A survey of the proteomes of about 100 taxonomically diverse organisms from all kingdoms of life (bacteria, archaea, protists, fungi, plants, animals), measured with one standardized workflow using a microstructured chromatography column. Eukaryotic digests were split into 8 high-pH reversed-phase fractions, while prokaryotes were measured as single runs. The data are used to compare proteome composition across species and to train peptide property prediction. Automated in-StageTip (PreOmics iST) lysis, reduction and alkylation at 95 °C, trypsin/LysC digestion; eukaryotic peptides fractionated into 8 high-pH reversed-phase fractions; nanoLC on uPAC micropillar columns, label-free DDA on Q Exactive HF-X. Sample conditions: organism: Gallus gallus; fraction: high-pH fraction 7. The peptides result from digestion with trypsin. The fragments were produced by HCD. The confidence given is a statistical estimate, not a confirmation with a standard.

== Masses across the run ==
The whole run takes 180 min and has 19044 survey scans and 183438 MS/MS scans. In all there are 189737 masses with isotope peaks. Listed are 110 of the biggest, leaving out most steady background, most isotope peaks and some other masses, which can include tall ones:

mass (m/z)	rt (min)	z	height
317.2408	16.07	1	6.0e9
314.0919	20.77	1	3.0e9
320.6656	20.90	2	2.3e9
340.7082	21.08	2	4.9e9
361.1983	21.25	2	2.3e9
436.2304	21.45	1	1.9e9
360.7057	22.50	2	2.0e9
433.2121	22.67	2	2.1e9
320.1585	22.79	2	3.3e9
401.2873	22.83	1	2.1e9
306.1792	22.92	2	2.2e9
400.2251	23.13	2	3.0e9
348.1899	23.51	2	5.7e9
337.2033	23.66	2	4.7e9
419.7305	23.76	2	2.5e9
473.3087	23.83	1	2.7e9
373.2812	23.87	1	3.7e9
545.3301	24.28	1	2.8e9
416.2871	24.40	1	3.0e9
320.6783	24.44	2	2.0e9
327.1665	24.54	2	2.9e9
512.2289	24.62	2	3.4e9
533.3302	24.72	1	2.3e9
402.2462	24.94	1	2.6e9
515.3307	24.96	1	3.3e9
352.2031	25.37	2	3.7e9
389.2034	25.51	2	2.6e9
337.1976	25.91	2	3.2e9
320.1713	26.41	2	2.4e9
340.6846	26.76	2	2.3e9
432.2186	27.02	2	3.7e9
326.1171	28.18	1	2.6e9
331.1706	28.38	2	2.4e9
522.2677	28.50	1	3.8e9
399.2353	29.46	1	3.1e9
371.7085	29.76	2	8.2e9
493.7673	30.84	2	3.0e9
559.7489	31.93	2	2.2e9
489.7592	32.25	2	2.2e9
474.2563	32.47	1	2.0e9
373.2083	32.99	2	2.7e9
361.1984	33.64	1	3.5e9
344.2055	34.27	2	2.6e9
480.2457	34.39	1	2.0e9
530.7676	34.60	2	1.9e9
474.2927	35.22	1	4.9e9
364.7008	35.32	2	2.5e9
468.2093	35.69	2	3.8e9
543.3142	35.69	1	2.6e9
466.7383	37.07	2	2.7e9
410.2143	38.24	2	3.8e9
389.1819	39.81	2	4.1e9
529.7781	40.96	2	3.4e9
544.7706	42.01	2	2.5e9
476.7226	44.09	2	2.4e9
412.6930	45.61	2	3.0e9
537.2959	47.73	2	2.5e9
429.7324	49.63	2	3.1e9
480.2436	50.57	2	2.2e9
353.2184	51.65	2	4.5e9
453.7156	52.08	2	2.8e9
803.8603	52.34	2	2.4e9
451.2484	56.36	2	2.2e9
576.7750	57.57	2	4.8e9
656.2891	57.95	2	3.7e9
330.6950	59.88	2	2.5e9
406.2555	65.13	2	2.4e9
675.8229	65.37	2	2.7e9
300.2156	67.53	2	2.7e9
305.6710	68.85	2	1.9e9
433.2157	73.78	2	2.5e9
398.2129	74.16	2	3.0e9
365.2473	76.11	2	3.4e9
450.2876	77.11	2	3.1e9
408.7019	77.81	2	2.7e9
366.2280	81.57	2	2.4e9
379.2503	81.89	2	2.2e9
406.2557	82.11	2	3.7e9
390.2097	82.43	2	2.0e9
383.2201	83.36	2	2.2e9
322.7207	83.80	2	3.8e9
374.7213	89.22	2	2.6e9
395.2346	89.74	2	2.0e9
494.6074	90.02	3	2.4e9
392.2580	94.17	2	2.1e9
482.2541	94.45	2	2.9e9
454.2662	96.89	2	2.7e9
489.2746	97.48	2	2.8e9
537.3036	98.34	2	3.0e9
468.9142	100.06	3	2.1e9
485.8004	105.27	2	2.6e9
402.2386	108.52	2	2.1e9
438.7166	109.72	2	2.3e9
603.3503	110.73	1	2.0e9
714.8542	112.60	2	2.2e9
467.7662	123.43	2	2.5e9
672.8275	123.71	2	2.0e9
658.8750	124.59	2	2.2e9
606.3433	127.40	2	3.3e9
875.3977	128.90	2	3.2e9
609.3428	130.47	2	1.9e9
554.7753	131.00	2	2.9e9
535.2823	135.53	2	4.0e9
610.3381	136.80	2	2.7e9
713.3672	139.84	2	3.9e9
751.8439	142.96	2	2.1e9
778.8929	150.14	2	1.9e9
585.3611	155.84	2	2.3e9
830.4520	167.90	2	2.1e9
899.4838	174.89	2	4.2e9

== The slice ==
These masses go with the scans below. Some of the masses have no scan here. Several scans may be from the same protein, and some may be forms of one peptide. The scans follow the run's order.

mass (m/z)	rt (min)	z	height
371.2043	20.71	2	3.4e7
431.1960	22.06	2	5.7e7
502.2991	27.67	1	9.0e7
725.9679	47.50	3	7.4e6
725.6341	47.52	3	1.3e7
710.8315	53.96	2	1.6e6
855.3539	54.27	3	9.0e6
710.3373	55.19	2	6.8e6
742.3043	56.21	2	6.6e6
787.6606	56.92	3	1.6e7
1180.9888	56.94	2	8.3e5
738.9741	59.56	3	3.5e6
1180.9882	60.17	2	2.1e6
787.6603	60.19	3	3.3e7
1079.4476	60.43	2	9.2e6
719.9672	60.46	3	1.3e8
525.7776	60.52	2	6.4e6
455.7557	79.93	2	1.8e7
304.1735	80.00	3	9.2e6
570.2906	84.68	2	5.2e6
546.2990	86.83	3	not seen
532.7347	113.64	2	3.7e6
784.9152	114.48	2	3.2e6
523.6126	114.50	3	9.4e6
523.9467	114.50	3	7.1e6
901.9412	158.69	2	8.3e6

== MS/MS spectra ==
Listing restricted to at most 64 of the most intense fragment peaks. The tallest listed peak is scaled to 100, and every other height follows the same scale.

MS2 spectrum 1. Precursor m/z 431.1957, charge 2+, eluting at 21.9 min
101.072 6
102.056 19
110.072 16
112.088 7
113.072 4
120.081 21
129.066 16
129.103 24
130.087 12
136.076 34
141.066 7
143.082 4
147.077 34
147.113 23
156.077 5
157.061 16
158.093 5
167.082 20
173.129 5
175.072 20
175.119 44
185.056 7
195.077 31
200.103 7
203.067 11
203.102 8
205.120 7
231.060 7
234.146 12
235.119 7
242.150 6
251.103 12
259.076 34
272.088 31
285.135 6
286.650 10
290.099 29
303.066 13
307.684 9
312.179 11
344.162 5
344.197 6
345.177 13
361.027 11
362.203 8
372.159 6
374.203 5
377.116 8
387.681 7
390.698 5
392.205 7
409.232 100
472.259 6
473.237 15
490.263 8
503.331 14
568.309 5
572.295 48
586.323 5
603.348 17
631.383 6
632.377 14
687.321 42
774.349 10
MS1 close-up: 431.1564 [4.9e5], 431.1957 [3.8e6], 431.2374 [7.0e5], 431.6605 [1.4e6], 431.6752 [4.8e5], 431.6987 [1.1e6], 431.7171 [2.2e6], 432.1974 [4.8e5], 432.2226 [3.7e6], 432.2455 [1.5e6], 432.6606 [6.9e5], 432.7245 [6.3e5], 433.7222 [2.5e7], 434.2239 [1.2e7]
Peak assignments: {"y1": 175.119, "y2": 312.179, "y3": 409.232, "y4": 572.295, "y4^2+": 286.650, "y5": 687.321, "y5^2+": 344.162, "y6": 774.349, "y6^2+": 387.681, "b2": 175.072, "b3": 290.099, "y1-17": 158.093, "y3-17": 392.205, "b2-18": 157.061, "b3-18": 272.088, "a2": 147.077, "int(SD-18)": 185.056, "int(SD)": 203.067, "int(PH)": 235.119, "Imm-H": 110.072, "Imm-R-17": 112.088, "Imm-Y": 136.076}
Candidate: SSDYPHR
Match confidence: 99%
Alternative assignments: nothing close
Protein: Tyrosine-protein phosphatase non-receptor type (PTPN2, A0A8V0X4H3)

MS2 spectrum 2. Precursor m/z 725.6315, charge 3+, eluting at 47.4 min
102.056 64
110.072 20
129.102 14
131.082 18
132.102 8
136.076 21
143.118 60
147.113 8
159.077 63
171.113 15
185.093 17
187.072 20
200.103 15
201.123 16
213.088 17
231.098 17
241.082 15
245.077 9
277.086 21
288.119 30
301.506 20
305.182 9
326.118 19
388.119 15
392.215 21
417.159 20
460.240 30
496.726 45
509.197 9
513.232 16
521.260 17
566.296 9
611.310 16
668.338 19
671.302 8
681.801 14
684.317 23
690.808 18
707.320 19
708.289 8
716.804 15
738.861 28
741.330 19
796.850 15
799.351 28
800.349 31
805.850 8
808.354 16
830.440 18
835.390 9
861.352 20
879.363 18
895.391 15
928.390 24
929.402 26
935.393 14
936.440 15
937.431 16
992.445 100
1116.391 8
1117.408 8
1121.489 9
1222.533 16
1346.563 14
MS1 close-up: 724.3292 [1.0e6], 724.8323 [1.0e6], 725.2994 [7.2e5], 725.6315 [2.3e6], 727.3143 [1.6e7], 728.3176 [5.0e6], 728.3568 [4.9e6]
Peak assignments: {"y1": 132.102, "y4": 513.232, "y6": 671.302, "y7": 808.354, "y8": 895.391, "y9": 992.445, "y9^2+": 496.726, "y10": 1121.489, "y11": 1222.533, "y13^2+": 690.808, "y14^2+": 741.330, "y15^2+": 805.850, "y16^2+": 879.363, "b2": 159.077, "b3": 288.119, "b4": 417.159, "y13-18^2+": 681.801, "y15-18^2+": 796.850, "a2": 131.082, "Imm-E": 102.056, "Imm-H": 110.072}
Candidate: TGEEM[Oxidation]ETGTTEPSHTGHEDL with an M+1 precursor
Match confidence: 99%
Alternative assignments: nothing close
Protein: Cysteine rich with EGF like domains 2 (CRELD2, A0A8V0Y1R9)

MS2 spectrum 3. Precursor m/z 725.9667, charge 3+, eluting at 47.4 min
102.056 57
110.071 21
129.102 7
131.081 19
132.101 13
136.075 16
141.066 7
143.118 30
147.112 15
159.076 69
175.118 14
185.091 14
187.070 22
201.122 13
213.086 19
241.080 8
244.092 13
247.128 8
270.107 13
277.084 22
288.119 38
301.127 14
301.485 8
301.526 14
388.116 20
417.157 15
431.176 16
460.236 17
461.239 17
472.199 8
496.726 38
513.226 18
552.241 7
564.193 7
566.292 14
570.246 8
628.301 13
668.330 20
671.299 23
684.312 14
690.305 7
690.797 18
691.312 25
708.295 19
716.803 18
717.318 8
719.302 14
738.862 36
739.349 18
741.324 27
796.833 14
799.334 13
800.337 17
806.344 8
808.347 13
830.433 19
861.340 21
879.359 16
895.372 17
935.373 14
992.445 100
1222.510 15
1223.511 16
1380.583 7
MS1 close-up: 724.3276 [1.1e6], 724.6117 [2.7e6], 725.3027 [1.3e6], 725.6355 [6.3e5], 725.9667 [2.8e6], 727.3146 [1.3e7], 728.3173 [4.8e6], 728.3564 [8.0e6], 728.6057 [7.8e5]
Peak assignments: {"y1": 132.101, "y2": 247.128, "y4": 513.226, "y5": 570.246, "y6": 671.299, "y7": 808.347, "y8": 895.372, "y9": 992.445, "y9^2+": 496.726, "y11": 1222.510, "y13": 1380.583, "y13^2+": 690.797, "y14^2+": 741.324, "y16^2+": 879.359, "b2": 159.076, "b3": 288.119, "b4": 417.157, "b5": 564.193, "y5-18": 552.241, "y15-18^2+": 796.833, "b2-18": 141.066, "b3-18": 270.107, "a2": 131.081, "precursor-18^3+": 719.302, "int(PS)": 185.091, "int(GE)": 187.070, "int(EM[Oxidation])": 277.084, "Imm-E": 102.056, "Imm-H": 110.071, "y11 13C": 1223.511}
Candidate: TGEEM[Oxidation]ETGTTEPSHTGHEDL with an M+2 precursor
Match confidence: 99%
Alternative assignments: nothing close
Protein: Cysteine rich with EGF like domains 2 (CRELD2, A0A8V0Y1R9)

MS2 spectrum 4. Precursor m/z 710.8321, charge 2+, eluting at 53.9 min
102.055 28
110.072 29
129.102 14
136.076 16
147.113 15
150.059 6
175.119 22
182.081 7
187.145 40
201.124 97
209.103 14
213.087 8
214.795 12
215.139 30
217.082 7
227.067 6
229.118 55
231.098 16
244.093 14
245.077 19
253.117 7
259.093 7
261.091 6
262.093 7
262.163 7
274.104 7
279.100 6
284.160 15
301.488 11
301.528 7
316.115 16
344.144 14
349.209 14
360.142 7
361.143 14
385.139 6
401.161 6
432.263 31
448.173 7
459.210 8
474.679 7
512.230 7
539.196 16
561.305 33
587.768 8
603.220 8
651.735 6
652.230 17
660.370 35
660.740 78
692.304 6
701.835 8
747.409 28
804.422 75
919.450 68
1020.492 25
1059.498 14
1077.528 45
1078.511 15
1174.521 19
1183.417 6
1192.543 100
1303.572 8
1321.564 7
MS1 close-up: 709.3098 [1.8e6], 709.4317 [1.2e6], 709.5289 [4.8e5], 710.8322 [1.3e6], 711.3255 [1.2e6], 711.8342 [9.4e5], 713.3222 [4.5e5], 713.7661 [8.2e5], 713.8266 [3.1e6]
Peak assignments: {"y1": 175.119, "y4": 432.263, "y5": 561.305, "y6": 660.370, "y7": 747.409, "y8": 804.422, "y9": 919.450, "y10": 1020.492, "y11": 1077.528, "y12": 1192.543, "y13": 1321.564, "b2": 229.118, "b3": 344.144, "b4": 401.161, "y11-18": 1059.498, "y12-18": 1174.521, "y12-18^2+": 587.768, "y13-18": 1303.572, "a2": 201.124, "precursor-18^2+": 701.835, "int(TD)": 217.082, "int(Q[Deamidated]D)": 245.077, "int(DGT)": 274.104, "Imm-E": 102.055}
Candidate: VQ[Deamidated]DGTDGSVESAVR
Match confidence: 95%
Alternative assignments: nothing close
Protein: Tyrosine-protein phosphatase non-receptor type (PTPN2, A0A8V0X4H3)

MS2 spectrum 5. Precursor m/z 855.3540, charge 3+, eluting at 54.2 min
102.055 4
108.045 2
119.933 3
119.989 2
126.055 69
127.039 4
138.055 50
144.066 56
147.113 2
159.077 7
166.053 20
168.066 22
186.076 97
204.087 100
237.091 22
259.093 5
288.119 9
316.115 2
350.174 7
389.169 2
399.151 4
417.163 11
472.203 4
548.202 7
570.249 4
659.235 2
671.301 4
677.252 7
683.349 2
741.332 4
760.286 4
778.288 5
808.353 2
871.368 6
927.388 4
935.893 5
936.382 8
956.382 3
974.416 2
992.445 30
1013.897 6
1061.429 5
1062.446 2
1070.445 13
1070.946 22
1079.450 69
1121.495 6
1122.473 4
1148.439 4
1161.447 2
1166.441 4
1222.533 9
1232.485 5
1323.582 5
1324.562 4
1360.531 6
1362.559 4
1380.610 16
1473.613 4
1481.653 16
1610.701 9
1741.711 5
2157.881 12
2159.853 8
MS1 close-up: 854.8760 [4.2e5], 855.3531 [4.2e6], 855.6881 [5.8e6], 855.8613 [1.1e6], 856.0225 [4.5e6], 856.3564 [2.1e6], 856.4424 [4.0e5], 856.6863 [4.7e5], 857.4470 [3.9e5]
Peak assignments: {"y5": 570.249, "y6": 671.301, "y7": 808.353, "y9": 992.445, "y10": 1121.495, "y11": 1222.533, "y12": 1323.582, "y13": 1380.610, "y14": 1481.653, "y14^2+": 741.332, "y15": 1610.701, "y16": 1741.711, "y16^2+": 871.368, "y17^2+": 935.893, "b2": 159.077, "b3": 288.119, "b4": 417.163, "b5": 548.202, "b6": 677.252, "b7": 778.288, "b11": 1166.441, "b18^2+": 956.382, "b19^2+": 1013.897, "y9-18": 974.416, "b4-18": 399.151, "b6-18": 659.235, "b7-18": 760.286, "b11-18": 1148.439, "a4": 389.169, "oxonium HexNAc fragment": 138.055, "oxonium HexNAc fragment": 144.066, "oxonium HexNAc-2H2O": 168.066, "oxonium HexNAc-H2O": 186.076, "oxonium HexNAc": 204.087, "Y0^2+": 1079.450, "Y0": 2157.881, "int(EE)": 259.093, "int(GEE)": 316.115, "Imm-E": 102.055}
Candidate: TGEEMETGTTEPSHTGHEDL and O-linked sugar of composition HexNAc2 (+406.159 Da), position not fixed by the fragments
Match confidence: 90%
Alternative assignments: nothing close
Protein: Cysteine rich with EGF like domains 2 (CRELD2, A0A8V0Y1R9)

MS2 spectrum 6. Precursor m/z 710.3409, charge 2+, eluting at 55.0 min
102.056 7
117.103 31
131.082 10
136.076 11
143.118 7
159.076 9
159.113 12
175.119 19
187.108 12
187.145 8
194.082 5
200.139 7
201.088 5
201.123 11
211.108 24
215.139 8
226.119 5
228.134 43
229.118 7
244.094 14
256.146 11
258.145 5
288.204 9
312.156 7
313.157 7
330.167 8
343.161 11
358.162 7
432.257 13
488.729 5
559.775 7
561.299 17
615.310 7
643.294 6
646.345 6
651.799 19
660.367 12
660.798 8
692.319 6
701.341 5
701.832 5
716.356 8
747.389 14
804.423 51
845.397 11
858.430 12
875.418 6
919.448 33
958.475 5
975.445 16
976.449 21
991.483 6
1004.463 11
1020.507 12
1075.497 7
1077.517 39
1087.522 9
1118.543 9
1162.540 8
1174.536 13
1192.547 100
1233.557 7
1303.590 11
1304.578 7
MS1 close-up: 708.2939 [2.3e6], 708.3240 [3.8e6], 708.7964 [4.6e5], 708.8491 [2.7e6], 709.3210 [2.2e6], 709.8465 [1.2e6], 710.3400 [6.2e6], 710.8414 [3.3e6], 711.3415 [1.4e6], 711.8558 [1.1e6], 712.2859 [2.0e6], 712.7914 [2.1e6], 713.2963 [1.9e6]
Compared with scan 4, the neutral mass is about 0.98 Da lighter. The peaks in common include scan 4's y4, y5, y6, y8, y9, y10, y11 and y12. Shifted by that mass: scan 4's b2 to 228.134, b3 to 343.161.
Peak assignments: {"y1": 175.119, "y4": 432.257, "y5": 561.299, "y6": 660.367, "y8": 804.423, "y9": 919.448, "y10": 1020.507, "y11": 1077.517, "y12": 1192.547, "y13^2+": 660.798, "b2": 228.134, "b3": 343.161, "y12-18": 1174.536, "y13-17": 1303.590, "y13-18^2+": 651.799, "b2-17": 211.108, "a2": 200.139, "precursor-18^2+": 701.341, "precursor-17^2+": 701.832, "int(GT-28)": 131.082, "int(GT)": 159.076, "int(SV-28)": 159.113, "int(SV)": 187.108, "int(VE-28)": 201.123, "int(VE)": 229.118, "int(QD)": 244.094, "int(SAV)": 258.145, "Imm-E": 102.056}
Candidate: VQDGTDGSVESAVR
Match confidence: 99%
Alternative assignments: nothing close
Protein: Tyrosine-protein phosphatase non-receptor type (PTPN2, A0A8V0X4H3)

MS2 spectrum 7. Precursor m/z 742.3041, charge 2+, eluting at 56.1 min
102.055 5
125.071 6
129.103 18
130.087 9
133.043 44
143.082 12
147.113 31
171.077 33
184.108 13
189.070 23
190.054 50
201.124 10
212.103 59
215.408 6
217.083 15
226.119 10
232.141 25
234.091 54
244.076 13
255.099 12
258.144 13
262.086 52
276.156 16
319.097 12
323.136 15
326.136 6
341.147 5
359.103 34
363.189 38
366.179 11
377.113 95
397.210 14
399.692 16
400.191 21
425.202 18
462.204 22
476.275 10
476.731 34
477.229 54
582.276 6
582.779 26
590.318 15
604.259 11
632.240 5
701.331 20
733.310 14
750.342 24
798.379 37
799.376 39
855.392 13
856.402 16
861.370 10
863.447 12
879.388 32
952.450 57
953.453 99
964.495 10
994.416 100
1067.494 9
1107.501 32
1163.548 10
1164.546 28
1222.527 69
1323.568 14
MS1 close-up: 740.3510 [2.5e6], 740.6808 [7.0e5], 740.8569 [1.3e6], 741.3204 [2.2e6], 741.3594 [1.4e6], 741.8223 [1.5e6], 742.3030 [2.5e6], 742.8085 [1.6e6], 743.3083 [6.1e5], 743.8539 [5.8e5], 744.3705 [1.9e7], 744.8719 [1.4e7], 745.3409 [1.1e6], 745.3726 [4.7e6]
Peak assignments: {"y1": 147.113, "y2": 276.156, "y3": 363.189, "y4": 476.275, "y5": 590.318, "y6": 750.342, "y7": 879.388, "y8": 994.416, "y9": 1107.501, "y10": 1222.527, "y11": 1323.568, "b2": 262.086, "b3": 377.113, "y1-18": 129.103, "y1-17": 130.087, "y2-18": 258.144, "y7-18": 861.370, "b2-18": 244.076, "b3-18": 359.103, "a1": 133.043, "a2": 234.091, "int(LS)": 201.124, "int(TD)": 217.083, "Imm-E": 102.055}
Candidate: C[Carbamidomethyl]TDIDEC[Carbamidomethyl]NLSEK
Match confidence: 99%
Alternative assignments: nothing close
Protein: Cysteine rich with EGF like domains 2 (CRELD2, A0A8V0Y1R9)

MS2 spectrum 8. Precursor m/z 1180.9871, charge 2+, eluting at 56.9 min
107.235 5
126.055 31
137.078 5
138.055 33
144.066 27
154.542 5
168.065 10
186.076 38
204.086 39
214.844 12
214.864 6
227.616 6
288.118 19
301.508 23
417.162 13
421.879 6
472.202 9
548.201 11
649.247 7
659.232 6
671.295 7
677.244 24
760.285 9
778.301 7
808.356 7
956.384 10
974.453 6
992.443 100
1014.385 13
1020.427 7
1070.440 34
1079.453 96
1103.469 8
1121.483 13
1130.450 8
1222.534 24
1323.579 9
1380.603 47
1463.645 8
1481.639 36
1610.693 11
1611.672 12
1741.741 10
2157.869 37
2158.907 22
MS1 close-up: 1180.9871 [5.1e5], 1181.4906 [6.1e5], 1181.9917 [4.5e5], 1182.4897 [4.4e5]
Peak assignments: {"y6": 671.295, "y7": 808.356, "y9": 992.443, "y10": 1121.483, "y11": 1222.534, "y12": 1323.579, "y13": 1380.603, "y14": 1481.639, "y15": 1610.693, "y16": 1741.741, "b3": 288.118, "b4": 417.162, "b5": 548.201, "b6": 677.244, "b18^2+": 956.384, "y10-18": 1103.469, "y14-18": 1463.645, "b6-18": 659.232, "b7-18": 760.285, "a6": 649.247, "oxonium HexNAc fragment": 138.055, "oxonium HexNAc fragment": 144.066, "oxonium HexNAc-2H2O": 168.065, "oxonium HexNAc-H2O": 186.076, "oxonium HexNAc": 204.086, "Y0^2+": 1079.453, "Y0": 2157.869}
Candidate: TGEEMETGTTEPSHTGHEDL with O-linked sugar of composition HexNAc1 (+203.079 Da) (unlocalised)
Match confidence: 90%
Alternative assignments: nothing close
Protein: Cysteine rich with EGF like domains 2 (CRELD2, A0A8V0Y1R9)

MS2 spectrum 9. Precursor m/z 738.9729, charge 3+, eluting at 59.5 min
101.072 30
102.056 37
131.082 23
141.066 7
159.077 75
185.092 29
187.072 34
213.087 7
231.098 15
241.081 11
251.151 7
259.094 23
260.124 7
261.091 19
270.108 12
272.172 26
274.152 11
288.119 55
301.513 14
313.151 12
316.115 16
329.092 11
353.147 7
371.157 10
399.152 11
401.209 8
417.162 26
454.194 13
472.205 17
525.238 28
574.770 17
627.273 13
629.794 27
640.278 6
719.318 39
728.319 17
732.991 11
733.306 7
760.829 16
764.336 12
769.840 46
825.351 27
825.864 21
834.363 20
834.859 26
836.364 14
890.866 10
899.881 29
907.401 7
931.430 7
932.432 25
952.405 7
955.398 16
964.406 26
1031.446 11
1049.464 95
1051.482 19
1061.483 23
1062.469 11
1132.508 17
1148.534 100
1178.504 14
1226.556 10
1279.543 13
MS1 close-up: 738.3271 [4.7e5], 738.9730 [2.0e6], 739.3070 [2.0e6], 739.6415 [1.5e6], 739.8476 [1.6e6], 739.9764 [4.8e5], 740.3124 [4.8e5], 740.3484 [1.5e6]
Peak assignments: {"y5": 627.273, "y6": 728.319, "y8": 952.405, "y9": 1049.464, "y9^2+": 525.238, "y10": 1178.504, "y11": 1279.543, "y11^2+": 640.278, "y13^2+": 719.318, "y14^2+": 769.840, "y15^2+": 834.363, "y16^2+": 899.881, "y17^2+": 964.406, "b2": 159.077, "b3": 288.119, "b4": 417.162, "y9-18": 1031.446, "y14-18^2+": 760.829, "y15-18^2+": 825.351, "y16-18^2+": 890.866, "y17-18^2+": 955.398, "b2-18": 141.066, "b3-18": 270.108, "b4-18": 399.152, "a2": 131.082, "a3": 260.124, "precursor-17^3+": 733.306, "int(PS)": 185.092, "int(GE)": 187.072, "int(ET-18)": 213.087, "int(ET)": 231.098, "int(EE-18)": 241.081, "int(EE)": 259.094, "int(EM)": 261.091, "int(GEE)": 316.115, "Imm-E": 102.056, "y15^2+ 13C": 834.859}
Candidate: TGEEMETGTTEPSHTGH[Carbamidomethyl]EDL
Match confidence: 55%
Alternative assignments: TGEEMETGTTEPSHTGHE[Carbamidomethyl]DL [15%]; TGEEMETGTTEPSHTGHED[Carbamidomethyl]L [5%]; another sequence or form [25%]
Protein: Cysteine rich with EGF like domains 2 (CRELD2, A0A8V0Y1R9), if the peptide is right

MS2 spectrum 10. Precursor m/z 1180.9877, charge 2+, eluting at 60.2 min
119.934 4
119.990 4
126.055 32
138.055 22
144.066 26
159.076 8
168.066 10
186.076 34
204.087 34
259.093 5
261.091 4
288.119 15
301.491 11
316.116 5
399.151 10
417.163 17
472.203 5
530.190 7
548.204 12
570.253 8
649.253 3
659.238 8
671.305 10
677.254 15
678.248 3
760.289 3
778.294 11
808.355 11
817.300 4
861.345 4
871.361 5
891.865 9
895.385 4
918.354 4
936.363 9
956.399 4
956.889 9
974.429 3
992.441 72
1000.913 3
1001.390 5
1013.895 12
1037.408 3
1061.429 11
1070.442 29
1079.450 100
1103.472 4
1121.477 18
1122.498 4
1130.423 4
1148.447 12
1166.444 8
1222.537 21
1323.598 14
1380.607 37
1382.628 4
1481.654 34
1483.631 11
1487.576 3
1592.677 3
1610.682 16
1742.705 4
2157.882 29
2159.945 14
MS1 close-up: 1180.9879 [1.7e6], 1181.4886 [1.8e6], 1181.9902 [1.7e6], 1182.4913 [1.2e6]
Peak assignments: {"y5": 570.253, "y6": 671.305, "y7": 808.355, "y8": 895.385, "y9": 992.441, "y10": 1121.477, "y11": 1222.537, "y12": 1323.598, "y13": 1380.607, "y14": 1481.654, "y15": 1610.682, "y16^2+": 871.361, "b2": 159.076, "b3": 288.119, "b4": 417.163, "b5": 548.204, "b6": 677.254, "b7": 778.294, "b9": 936.363, "b10": 1037.408, "b11": 1166.444, "b14": 1487.576, "b17^2+": 891.865, "b18^2+": 956.399, "b19^2+": 1013.895, "y9-18": 974.429, "y10-18": 1103.472, "y15-18": 1592.677, "b4-18": 399.151, "b5-18": 530.190, "b6-18": 659.238, "b7-18": 760.289, "b8-18": 817.300, "b9-18": 918.354, "b11-18": 1148.447, "a6": 649.253, "oxonium HexNAc fragment": 138.055, "oxonium HexNAc fragment": 144.066, "oxonium HexNAc-2H2O": 168.066, "oxonium HexNAc-H2O": 186.076, "oxonium HexNAc": 204.087, "Y0^2+": 1079.450, "Y0": 2157.882, "int(EE)": 259.093, "int(EM)": 261.091, "int(GEE)": 316.116}
Candidate: TGEEMETGTTEPSHTGHEDL with O-linked sugar of composition HexNAc1 (+203.079 Da) (unlocalised)
Match confidence: 90%
Alternative assignments: nothing close
Protein: Cysteine rich with EGF like domains 2 (CRELD2, A0A8V0Y1R9)

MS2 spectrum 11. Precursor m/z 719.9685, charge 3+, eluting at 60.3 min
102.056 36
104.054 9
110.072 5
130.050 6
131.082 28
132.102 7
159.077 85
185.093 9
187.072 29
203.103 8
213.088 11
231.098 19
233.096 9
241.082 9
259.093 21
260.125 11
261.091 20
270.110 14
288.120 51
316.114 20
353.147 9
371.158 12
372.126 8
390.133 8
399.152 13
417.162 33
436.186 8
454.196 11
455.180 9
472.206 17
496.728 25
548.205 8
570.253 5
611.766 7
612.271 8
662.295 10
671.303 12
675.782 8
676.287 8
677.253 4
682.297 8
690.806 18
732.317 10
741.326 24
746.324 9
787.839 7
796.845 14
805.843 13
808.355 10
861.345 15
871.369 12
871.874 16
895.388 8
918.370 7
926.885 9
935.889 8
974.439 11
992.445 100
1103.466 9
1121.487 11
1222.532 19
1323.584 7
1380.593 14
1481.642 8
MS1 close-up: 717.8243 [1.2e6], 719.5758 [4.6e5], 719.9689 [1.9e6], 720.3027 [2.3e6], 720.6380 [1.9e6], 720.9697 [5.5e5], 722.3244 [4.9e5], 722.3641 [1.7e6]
Peak assignments: {"y1": 132.102, "y5": 570.253, "y6": 671.303, "y7": 808.355, "y8": 895.388, "y9": 992.445, "y9^2+": 496.728, "y10": 1121.487, "y11": 1222.532, "y11^2+": 611.766, "y12": 1323.584, "y12^2+": 662.295, "y13": 1380.593, "y13^2+": 690.806, "y14": 1481.642, "y14^2+": 741.326, "y15^2+": 805.843, "y16^2+": 871.369, "y17^2+": 935.889, "b2": 159.077, "b3": 288.120, "b4": 417.162, "b5": 548.205, "b6": 677.253, "y9-18": 974.439, "y10-18": 1103.466, "y14-18^2+": 732.317, "y15-18^2+": 796.845, "y17-18^2+": 926.885, "b3-18": 270.110, "b4-18": 399.152, "a2": 131.082, "a3": 260.125, "int(PS)": 185.093, "int(GE)": 187.072, "int(TT)": 203.103, "int(ET-18)": 213.088, "int(ET)": 231.098, "int(EM-28)": 233.096, "int(EE-18)": 241.082, "int(EE)": 259.093, "int(EM)": 261.091, "int(GEE)": 316.114, "int(EEM-18)": 372.126, "int(EEM)": 390.133, "Imm-E": 102.056, "Imm-M": 104.054, "Imm-H": 110.072, "y11^2+ 13C": 612.271, "y16^2+ 13C": 871.874}
Candidate: TGEEMETGTTEPSHTGHEDL
Match confidence: 99%
Alternative assignments: nothing close
Protein: Cysteine rich with EGF like domains 2 (CRELD2, A0A8V0Y1R9)

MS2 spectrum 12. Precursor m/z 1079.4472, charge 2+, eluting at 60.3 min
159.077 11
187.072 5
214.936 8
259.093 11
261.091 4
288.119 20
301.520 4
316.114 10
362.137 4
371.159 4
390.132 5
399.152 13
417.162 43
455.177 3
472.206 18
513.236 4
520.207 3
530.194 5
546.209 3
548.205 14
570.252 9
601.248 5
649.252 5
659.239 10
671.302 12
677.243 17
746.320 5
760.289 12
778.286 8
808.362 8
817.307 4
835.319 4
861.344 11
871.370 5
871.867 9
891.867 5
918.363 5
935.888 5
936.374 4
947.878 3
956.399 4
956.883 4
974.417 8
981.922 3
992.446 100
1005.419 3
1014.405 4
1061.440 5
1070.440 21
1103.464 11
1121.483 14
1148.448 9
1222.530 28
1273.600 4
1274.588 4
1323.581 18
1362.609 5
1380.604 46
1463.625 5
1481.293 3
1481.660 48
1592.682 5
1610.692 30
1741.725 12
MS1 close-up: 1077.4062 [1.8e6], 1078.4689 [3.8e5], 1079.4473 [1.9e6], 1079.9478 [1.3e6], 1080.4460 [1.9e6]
Same neutral mass as scan 11, at another charge and at about the same time. Shared peaks include that scan's y9, y10, y11, y12, y13, y14, y16^2+ and y17^2+.
Peak assignments: {"y4": 513.236, "y5": 570.252, "y6": 671.302, "y7": 808.362, "y9": 992.446, "y10": 1121.483, "y11": 1222.530, "y12": 1323.581, "y13": 1380.604, "y14": 1481.660, "y15": 1610.692, "y16": 1741.725, "y16^2+": 871.370, "y17^2+": 935.888, "b2": 159.077, "b3": 288.119, "b4": 417.162, "b5": 548.205, "b6": 677.243, "b7": 778.286, "b8": 835.319, "b9": 936.374, "b17^2+": 891.867, "b18^2+": 956.399, "y9-18": 974.417, "y10-18": 1103.464, "y13-18": 1362.609, "y14-18": 1463.625, "y15-18": 1592.682, "b4-18": 399.152, "b5-18": 530.194, "b6-18": 659.239, "b7-18": 760.289, "b8-18": 817.307, "b9-18": 918.363, "b11-18": 1148.448, "a5": 520.207, "a6": 649.252, "precursor-18^2+": 1070.440, "int(GE)": 187.072, "int(EE)": 259.093, "int(EM)": 261.091, "int(GEE)": 316.114, "int(MET)": 362.137, "int(EEM)": 390.132, "y16^2+ 13C": 871.867}
Candidate: TGEEMETGTTEPSHTGHEDL
Match confidence: 99%
Alternative assignments: nothing close
Protein: Cysteine rich with EGF like domains 2 (CRELD2, A0A8V0Y1R9)

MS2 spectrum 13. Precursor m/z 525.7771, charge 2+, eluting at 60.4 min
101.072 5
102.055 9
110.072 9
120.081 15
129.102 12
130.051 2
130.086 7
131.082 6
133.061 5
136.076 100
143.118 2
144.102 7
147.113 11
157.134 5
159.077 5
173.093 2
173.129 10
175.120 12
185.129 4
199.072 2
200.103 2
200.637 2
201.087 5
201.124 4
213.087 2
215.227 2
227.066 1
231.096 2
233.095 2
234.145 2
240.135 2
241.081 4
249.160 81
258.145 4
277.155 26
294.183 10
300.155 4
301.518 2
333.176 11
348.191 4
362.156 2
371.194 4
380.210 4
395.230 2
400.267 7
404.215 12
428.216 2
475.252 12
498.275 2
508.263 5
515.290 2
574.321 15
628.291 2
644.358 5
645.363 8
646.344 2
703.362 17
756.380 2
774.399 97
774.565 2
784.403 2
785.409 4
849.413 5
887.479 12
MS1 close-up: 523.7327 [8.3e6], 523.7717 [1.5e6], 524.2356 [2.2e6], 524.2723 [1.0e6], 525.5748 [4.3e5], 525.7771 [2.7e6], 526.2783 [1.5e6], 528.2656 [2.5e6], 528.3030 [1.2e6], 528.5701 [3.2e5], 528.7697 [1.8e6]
Peak assignments: {"y1": 147.113, "y3": 333.176, "y4": 404.215, "y5": 475.252, "y6": 574.321, "y7": 703.362, "y8": 774.399, "y9": 887.479, "b2": 277.155, "b3": 348.191, "y1-18": 129.102, "y1-17": 130.086, "y2-18": 258.145, "a2": 249.160, "int(LA-28)": 157.134, "int(AE-28)": 173.093, "int(LA)": 185.129, "int(AAG)": 200.103, "int(AE)": 201.087, "int(AEV)": 300.155, "int(AEVA)": 371.194, "Imm-E": 102.055, "Imm-Y": 136.076}
Candidate: YLAEVAAGEK
Match confidence: 99%
Alternative assignments: nothing close
Protein: 14-3-3 domain-containing protein (RCJMB04_10g10, Q5ZKJ2)

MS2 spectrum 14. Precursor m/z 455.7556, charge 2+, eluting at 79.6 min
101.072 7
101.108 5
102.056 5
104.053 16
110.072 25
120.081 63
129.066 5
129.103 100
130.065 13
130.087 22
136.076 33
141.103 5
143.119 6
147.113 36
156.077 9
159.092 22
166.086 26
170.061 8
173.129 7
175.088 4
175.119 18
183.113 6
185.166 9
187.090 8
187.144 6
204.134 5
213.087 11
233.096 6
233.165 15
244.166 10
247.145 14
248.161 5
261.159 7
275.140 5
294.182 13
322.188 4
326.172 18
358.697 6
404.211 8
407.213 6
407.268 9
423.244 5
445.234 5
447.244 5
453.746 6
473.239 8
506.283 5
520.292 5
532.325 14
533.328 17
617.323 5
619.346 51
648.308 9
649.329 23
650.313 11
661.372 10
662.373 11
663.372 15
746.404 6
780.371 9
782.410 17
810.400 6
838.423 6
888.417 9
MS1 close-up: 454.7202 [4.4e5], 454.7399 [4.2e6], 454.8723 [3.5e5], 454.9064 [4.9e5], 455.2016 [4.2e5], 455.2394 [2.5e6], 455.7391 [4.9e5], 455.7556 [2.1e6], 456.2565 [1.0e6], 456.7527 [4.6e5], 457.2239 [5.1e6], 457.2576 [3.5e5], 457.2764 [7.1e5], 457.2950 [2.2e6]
Peak assignments: {"y1": 147.113, "y2": 294.182, "y3": 407.268, "y5": 619.346, "y6": 782.410, "y1-18": 129.103, "y1-17": 130.087, "b2-17": 275.140, "a1": 101.108, "precursor-17^2+": 447.244, "int(PDL)": 326.172, "int(PDLF)": 473.239, "Imm-F": 120.081, "Imm-Y": 136.076}
Candidate: KYPDLFK
Match confidence: 98%
Alternative assignments: nothing close
Protein: Cysteine rich with EGF like domains 2 (CRELD2, A0A8V0Y1R9)

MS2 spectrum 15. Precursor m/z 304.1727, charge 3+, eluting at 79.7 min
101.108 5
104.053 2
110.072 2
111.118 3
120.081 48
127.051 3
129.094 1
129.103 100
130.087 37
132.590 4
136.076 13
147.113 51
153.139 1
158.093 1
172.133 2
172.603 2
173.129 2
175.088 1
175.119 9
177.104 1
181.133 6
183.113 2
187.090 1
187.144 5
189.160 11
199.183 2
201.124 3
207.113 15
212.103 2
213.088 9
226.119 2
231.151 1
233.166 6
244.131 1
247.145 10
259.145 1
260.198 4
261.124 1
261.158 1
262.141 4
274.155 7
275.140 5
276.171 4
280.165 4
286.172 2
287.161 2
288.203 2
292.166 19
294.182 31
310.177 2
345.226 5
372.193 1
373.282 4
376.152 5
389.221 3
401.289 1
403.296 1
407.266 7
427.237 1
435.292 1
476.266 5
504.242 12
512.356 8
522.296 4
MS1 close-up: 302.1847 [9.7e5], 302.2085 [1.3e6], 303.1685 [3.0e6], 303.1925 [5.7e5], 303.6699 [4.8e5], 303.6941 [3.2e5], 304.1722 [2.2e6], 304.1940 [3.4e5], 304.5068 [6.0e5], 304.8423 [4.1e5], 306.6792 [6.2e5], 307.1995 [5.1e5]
The same neutral mass as scan 14, in a different charge state and at about the same time. The peaks in common include scan 14's y1, y2 and y3.
Peak assignments: {"y1": 147.113, "y2": 294.182, "y3": 407.266, "y4": 522.296, "y5^2+": 310.177, "b2": 292.166, "b3": 389.221, "b4": 504.242, "y1-18": 129.103, "y1-17": 130.087, "y2-18": 276.171, "b2-18": 274.155, "b2-17": 275.140, "b3-17": 372.193, "a1": 101.108, "int(PD)": 213.088, "int(YP)": 261.124, "int(YPD)": 376.152, "Imm-F": 120.081, "Imm-Y": 136.076}
Candidate: KYPDLFK
Match confidence: 95%
Alternative assignments: nothing close
Protein: Cysteine rich with EGF like domains 2 (CRELD2, A0A8V0Y1R9)

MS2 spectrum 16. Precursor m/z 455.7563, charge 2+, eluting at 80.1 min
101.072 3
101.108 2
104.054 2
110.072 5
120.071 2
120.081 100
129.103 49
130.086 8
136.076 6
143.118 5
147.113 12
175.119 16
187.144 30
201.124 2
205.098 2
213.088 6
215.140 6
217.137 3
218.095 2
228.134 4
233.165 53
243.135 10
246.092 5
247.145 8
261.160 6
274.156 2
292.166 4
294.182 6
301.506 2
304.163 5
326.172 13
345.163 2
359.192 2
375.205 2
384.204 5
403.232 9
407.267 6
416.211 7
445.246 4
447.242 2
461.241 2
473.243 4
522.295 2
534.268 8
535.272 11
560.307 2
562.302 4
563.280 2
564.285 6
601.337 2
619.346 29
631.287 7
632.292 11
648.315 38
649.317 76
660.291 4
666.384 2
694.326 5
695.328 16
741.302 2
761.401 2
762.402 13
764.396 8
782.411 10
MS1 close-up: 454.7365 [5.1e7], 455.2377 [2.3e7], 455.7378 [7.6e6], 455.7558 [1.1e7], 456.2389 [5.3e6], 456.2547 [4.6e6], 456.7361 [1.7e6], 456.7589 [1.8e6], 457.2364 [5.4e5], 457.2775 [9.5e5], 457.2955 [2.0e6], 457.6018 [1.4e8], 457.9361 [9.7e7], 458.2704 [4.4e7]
Same precursor as scan 14. Shared peaks include scan 14's y1, y2, y3, y5 and y6.
Peak assignments: {"y1": 147.113, "y2": 294.182, "y3": 407.267, "y4": 522.295, "y5": 619.346, "y6": 782.411, "b2": 292.166, "b6": 764.396, "y1-18": 129.103, "y1-17": 130.086, "y5-18": 601.337, "b2-18": 274.156, "a1": 101.108, "precursor-17^2+": 447.242, "int(PDL)": 326.172, "int(PDLF)": 473.243, "Imm-F": 120.081, "Imm-Y": 136.076}
Candidate: KYPDLFK
Match confidence: 99%
Alternative assignments: nothing close
Protein: Cysteine rich with EGF like domains 2 (CRELD2, A0A8V0Y1R9)

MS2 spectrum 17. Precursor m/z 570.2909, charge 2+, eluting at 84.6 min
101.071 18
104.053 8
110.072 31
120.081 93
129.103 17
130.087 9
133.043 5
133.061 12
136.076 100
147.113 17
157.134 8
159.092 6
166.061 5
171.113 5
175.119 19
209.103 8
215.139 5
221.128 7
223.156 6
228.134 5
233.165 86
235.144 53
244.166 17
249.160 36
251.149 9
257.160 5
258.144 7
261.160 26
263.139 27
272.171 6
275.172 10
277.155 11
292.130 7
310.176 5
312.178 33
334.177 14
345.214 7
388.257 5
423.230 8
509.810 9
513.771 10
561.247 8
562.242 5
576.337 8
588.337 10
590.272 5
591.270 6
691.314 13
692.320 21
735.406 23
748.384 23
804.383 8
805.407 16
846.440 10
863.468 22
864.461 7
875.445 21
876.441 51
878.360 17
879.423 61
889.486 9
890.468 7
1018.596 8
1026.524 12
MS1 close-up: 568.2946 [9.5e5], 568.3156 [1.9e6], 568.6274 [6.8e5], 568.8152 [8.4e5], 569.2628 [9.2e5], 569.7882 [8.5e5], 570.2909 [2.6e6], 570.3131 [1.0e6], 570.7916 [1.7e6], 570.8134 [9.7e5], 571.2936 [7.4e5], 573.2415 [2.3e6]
Peak assignments: {"y1": 147.113, "y2": 275.172, "y3": 388.257, "y5": 576.337, "y7": 748.384, "y8": 879.423, "b2": 261.160, "y1-18": 129.103, "y1-17": 130.087, "y2-18": 257.160, "y2-17": 258.144, "a2": 233.165, "Imm-Q": 101.071, "Imm-M": 104.053, "Imm-F": 120.081}
Candidate: FIMGDSTIQK
Match confidence: 95%
Alternative assignments: nothing close
Protein: Tyrosine-protein phosphatase non-receptor type (PTPN2, A0A8V0X4H3)
Probably mixed in: IYQFTAATPK (2+), giving y2 244.166, b2 277.155, y3 345.214, y6 588.337, y7 735.406, y8 863.468, y9 1026.524

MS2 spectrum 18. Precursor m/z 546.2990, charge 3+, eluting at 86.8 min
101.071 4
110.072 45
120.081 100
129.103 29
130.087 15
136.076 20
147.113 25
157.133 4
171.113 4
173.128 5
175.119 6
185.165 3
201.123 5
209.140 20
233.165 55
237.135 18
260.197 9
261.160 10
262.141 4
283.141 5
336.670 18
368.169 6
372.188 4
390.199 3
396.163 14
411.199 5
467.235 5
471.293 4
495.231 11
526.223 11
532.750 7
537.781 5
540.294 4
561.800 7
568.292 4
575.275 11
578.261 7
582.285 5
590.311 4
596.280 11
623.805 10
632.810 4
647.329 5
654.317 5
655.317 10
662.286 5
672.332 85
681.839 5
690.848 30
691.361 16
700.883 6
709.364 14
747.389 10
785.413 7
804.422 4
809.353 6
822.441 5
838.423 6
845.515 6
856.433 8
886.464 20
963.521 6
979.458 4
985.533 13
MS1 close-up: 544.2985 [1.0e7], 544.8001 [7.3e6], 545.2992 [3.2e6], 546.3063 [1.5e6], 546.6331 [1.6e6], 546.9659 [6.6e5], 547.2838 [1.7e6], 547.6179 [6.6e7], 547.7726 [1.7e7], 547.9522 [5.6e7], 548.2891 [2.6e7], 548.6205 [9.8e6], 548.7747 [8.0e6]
Peak assignments: {"y1": 147.113, "y2": 260.197, "y8": 845.515, "y13^2+": 700.883, "b2": 237.135, "b5": 540.294, "b6": 655.317, "b10^2+": 532.750, "b11^2+": 582.285, "b12^2+": 632.810, "y1-18": 129.103, "y1-17": 130.087, "b12-18^2+": 623.805, "a2": 209.140, "int(SGQV)": 372.188, "Imm-Q": 101.071, "Imm-H": 110.072, "Imm-F": 120.081}
Candidate: HVFVGDHSGQVTILK
Match confidence: 99%
Alternative assignments: nothing close
Protein: FYVE-type domain-containing protein (RCJMB04_7o7, Q5ZL44)

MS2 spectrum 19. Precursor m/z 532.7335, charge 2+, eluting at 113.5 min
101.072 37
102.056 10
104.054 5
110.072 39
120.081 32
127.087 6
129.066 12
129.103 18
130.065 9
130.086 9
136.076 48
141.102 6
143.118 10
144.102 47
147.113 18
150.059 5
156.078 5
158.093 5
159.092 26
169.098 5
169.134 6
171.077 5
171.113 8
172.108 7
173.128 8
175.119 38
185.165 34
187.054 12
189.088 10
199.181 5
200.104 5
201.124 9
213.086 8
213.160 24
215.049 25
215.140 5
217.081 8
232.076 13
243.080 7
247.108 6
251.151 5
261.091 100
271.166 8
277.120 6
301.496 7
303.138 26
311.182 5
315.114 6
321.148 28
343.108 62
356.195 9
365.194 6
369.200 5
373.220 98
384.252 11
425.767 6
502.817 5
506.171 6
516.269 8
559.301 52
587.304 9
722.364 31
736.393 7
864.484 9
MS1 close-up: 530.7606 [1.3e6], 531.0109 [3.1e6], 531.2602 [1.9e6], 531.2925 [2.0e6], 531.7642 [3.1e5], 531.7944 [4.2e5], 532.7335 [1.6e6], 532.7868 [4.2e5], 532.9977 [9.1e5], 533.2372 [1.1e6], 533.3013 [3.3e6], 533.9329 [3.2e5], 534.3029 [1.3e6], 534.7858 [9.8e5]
Peak assignments: {"y1": 175.119, "y3": 373.220, "y4": 559.301, "y5": 722.364, "b2": 232.076, "b3": 343.108, "b4": 506.171, "y1-17": 158.093, "y3-17": 356.195, "a3": 315.114, "Imm-Y": 136.076, "Imm-W": 159.092}
Candidate: C[Carbamidomethyl]AQ[Ammonia-loss]YWPTR
Match confidence: 75%
Alternative assignments: another sequence or form [25%]
Protein: Tyrosine-protein phosphatase non-receptor type (PTPN2, A0A8V0X4H3), if the peptide is right

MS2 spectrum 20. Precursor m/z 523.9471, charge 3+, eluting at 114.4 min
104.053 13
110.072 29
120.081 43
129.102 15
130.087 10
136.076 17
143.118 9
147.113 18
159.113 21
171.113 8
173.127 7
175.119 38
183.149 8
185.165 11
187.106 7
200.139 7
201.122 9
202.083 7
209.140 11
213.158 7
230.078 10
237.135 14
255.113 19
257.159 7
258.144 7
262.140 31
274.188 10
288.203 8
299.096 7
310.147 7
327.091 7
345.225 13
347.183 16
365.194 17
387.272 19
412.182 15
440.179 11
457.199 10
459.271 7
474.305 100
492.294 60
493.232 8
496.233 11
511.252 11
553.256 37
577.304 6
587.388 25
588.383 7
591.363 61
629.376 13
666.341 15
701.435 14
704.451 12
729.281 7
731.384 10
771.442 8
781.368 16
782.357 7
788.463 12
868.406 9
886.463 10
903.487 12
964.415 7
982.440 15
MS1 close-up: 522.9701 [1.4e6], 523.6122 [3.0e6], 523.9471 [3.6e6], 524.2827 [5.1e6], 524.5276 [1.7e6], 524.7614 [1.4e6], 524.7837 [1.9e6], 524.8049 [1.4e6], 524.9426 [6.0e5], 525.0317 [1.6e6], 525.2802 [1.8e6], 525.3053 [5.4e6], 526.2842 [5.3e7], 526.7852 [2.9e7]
Peak assignments: {"y1": 175.119, "y2": 274.188, "y3": 387.272, "y4": 474.305, "y5": 587.388, "y6": 701.435, "y7": 788.463, "y8": 903.487, "b2": 237.135, "b3": 365.194, "b4": 496.233, "b5": 553.256, "b6": 666.341, "b7": 781.368, "b8": 868.406, "b9": 982.440, "y2-17": 257.159, "y7-17": 771.442, "y8-17": 886.463, "b3-18": 347.183, "a2": 209.140, "int(GL-28)": 143.118, "int(GL)": 171.113, "int(IS-28)": 173.127, "int(IS)": 201.122, "int(SN)": 202.083, "Imm-M": 104.053, "Imm-H": 110.072}
Candidate: HVQMGLDSNISLVR with an M+1 precursor
Match confidence: 99%
Alternative assignments: nothing close
Protein: BOS complex subunit TMEM147 (TMEM147, A0A8V0X6N4)

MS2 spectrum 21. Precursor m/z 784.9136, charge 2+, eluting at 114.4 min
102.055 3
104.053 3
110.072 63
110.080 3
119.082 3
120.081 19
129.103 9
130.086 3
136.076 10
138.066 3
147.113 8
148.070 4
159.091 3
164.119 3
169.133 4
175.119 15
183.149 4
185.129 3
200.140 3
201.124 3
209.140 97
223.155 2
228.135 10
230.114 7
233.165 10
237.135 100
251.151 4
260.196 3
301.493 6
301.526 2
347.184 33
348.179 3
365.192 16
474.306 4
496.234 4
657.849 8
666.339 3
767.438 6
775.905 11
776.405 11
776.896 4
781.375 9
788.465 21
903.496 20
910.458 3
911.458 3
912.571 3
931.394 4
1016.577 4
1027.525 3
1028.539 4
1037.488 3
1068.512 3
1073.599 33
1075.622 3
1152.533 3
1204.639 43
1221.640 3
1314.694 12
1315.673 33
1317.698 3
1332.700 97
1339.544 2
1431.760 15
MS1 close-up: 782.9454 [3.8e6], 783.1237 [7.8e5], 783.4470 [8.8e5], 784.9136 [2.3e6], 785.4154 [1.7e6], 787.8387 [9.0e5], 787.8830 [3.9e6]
Peak assignments: {"y1": 175.119, "y4": 474.306, "y7": 788.465, "y8": 903.496, "y9": 1016.577, "y10": 1073.599, "y11": 1204.639, "y12": 1332.700, "y13": 1431.760, "b2": 237.135, "b3": 365.192, "b4": 496.234, "b6": 666.339, "b7": 781.375, "y12-18": 1314.694, "y12-17": 1315.673, "y12-18^2+": 657.849, "b3-18": 347.184, "a2": 209.140, "precursor-18^2+": 775.905, "precursor-17^2+": 776.405, "int(VQ-28)": 200.140, "int(IS)": 201.124, "int(VQ)": 228.135, "Imm-M": 104.053, "Imm-H": 110.072}
Candidate: HVQMGLDSNISLVR
Match confidence: 99%
Alternative assignments: nothing close
Protein: BOS complex subunit TMEM147 (TMEM147, A0A8V0X6N4)

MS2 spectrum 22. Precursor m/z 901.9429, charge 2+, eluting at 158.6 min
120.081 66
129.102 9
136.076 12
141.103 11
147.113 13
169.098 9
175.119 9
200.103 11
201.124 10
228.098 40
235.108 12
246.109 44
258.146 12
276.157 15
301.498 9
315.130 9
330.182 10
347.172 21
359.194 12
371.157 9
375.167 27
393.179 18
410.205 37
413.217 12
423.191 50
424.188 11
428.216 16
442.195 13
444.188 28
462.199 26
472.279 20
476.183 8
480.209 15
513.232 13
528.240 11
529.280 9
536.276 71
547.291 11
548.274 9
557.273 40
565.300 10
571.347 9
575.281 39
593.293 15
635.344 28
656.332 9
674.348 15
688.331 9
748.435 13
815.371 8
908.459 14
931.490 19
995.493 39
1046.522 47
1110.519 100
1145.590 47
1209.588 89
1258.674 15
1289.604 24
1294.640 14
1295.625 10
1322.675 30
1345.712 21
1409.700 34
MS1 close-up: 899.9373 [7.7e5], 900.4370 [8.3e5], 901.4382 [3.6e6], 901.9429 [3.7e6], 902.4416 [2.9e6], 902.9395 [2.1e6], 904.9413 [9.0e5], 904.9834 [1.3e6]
Peak assignments: {"y1": 147.113, "y2": 276.157, "y3": 423.191, "y4": 536.276, "y5": 635.344, "y6": 748.435, "y7": 908.459, "y8": 995.493, "y9": 1110.519, "y10": 1209.588, "y11": 1322.675, "y12": 1409.700, "b3": 246.109, "b4": 393.179, "b5": 480.209, "b6": 593.293, "y1-18": 129.102, "y2-18": 258.146, "y3-64": 359.194, "y4-64": 472.279, "y5-64": 571.347, "y8-64": 931.490, "y9-64": 1046.522, "y10-64": 1145.590, "y11-64": 1258.674, "y12-64": 1345.712, "b3-18": 228.098, "b4-18": 375.167, "b5-18": 462.199, "b6-18": 575.281, "b7-18": 674.348, "a6": 565.300, "int(SL)": 201.124, "int(FS)": 235.108, "int(DSC[Carbamidomethyl]L)": 476.183, "Imm-F": 120.081}
Candidate: SGTFSLVDSC[Carbamidomethyl]LVLM[Oxidation]EK with an M+1 precursor
Match confidence: 99%
Alternative assignments: nothing close
Protein: Tyrosine-protein phosphatase non-receptor type (PTPN2, A0A8V0X4H3)

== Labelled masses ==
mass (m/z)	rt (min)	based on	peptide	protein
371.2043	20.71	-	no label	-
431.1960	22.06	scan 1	SSDYPHR	PTPN2
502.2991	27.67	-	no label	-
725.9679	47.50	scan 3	TGEEM[Oxidation]ETGTTEPSHTGHEDL with an M+2 precursor	CRELD2
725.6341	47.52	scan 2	TGEEM[Oxidation]ETGTTEPSHTGHEDL with an M+1 precursor	CRELD2
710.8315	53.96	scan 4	VQ[Deamidated]DGTDGSVESAVR	PTPN2
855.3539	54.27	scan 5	TGEEMETGTTEPSHTGHEDL and O-linked sugar of composition HexNAc2 (+406.159 Da), position not fixed by the fragments	CRELD2
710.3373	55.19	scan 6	VQDGTDGSVESAVR	PTPN2
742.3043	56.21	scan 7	C[Carbamidomethyl]TDIDEC[Carbamidomethyl]NLSEK	CRELD2
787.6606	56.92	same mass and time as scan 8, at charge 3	TGEEMETGTTEPSHTGHEDL with O-linked sugar of composition HexNAc1 (+203.079 Da) (unlocalised)	CRELD2
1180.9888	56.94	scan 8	TGEEMETGTTEPSHTGHEDL + O-linked sugar of composition HexNAc1 (+203.079 Da) (site open)	CRELD2
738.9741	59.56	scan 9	TGEEMETGTTEPSHTGH[Carbamidomethyl]EDL (uncertain)	CRELD2, if the peptide is right
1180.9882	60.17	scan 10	TGEEMETGTTEPSHTGHEDL plus O-linked sugar of composition HexNAc1 (+203.079 Da), site not determined	CRELD2
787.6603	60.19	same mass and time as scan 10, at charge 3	TGEEMETGTTEPSHTGHEDL + O-linked sugar of composition HexNAc1 (+203.079 Da) (site open)	CRELD2
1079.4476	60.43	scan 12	TGEEMETGTTEPSHTGHEDL	CRELD2
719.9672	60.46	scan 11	TGEEMETGTTEPSHTGHEDL	CRELD2
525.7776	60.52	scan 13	YLAEVAAGEK	14-3-3 domain-containing protein (Q5ZKJ2)
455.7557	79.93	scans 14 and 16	KYPDLFK	CRELD2
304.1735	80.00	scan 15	KYPDLFK	CRELD2
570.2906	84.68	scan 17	FIMGDSTIQK	PTPN2
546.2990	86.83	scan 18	HVFVGDHSGQVTILK	FYVE-type domain-containing protein (Q5ZL44)
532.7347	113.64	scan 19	C[Carbamidomethyl]AQ[Ammonia-loss]YWPTR (uncertain)	PTPN2, if the peptide is right
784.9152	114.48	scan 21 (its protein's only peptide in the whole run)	HVQMGLDSNISLVR	TMEM147 (rests on one peptide)
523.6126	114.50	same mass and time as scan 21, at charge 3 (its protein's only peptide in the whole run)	HVQMGLDSNISLVR	TMEM147 (rests on one peptide)
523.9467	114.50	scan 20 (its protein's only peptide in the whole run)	HVQMGLDSNISLVR with an M+1 precursor	TMEM147 (rests on one peptide)
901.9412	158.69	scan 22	SGTFSLVDSC[Carbamidomethyl]LVLM[Oxidation]EK with an M+1 precursor	PTPN2

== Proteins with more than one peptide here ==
- Scans 1, 4, 6, 17 and 22: 4 peptides of Tyrosine-protein phosphatase non-receptor type (PTPN2, A0A8V0X4H3). These scans cover residues 70-76, 265-280, 322-331 and 384-397 of its 434 residues. Scan 19 may belong here too.
- Scans 2, 3, 5, 7, 8, 10, 11, 12, 14, 15 and 16: 3 peptides of Cysteine rich with EGF like domains 2 (CRELD2, A0A8V0Y1R9). These scans cover residues 166-172, 342-353 and 390-409 of its 409 residues. Scan 9 may belong here too.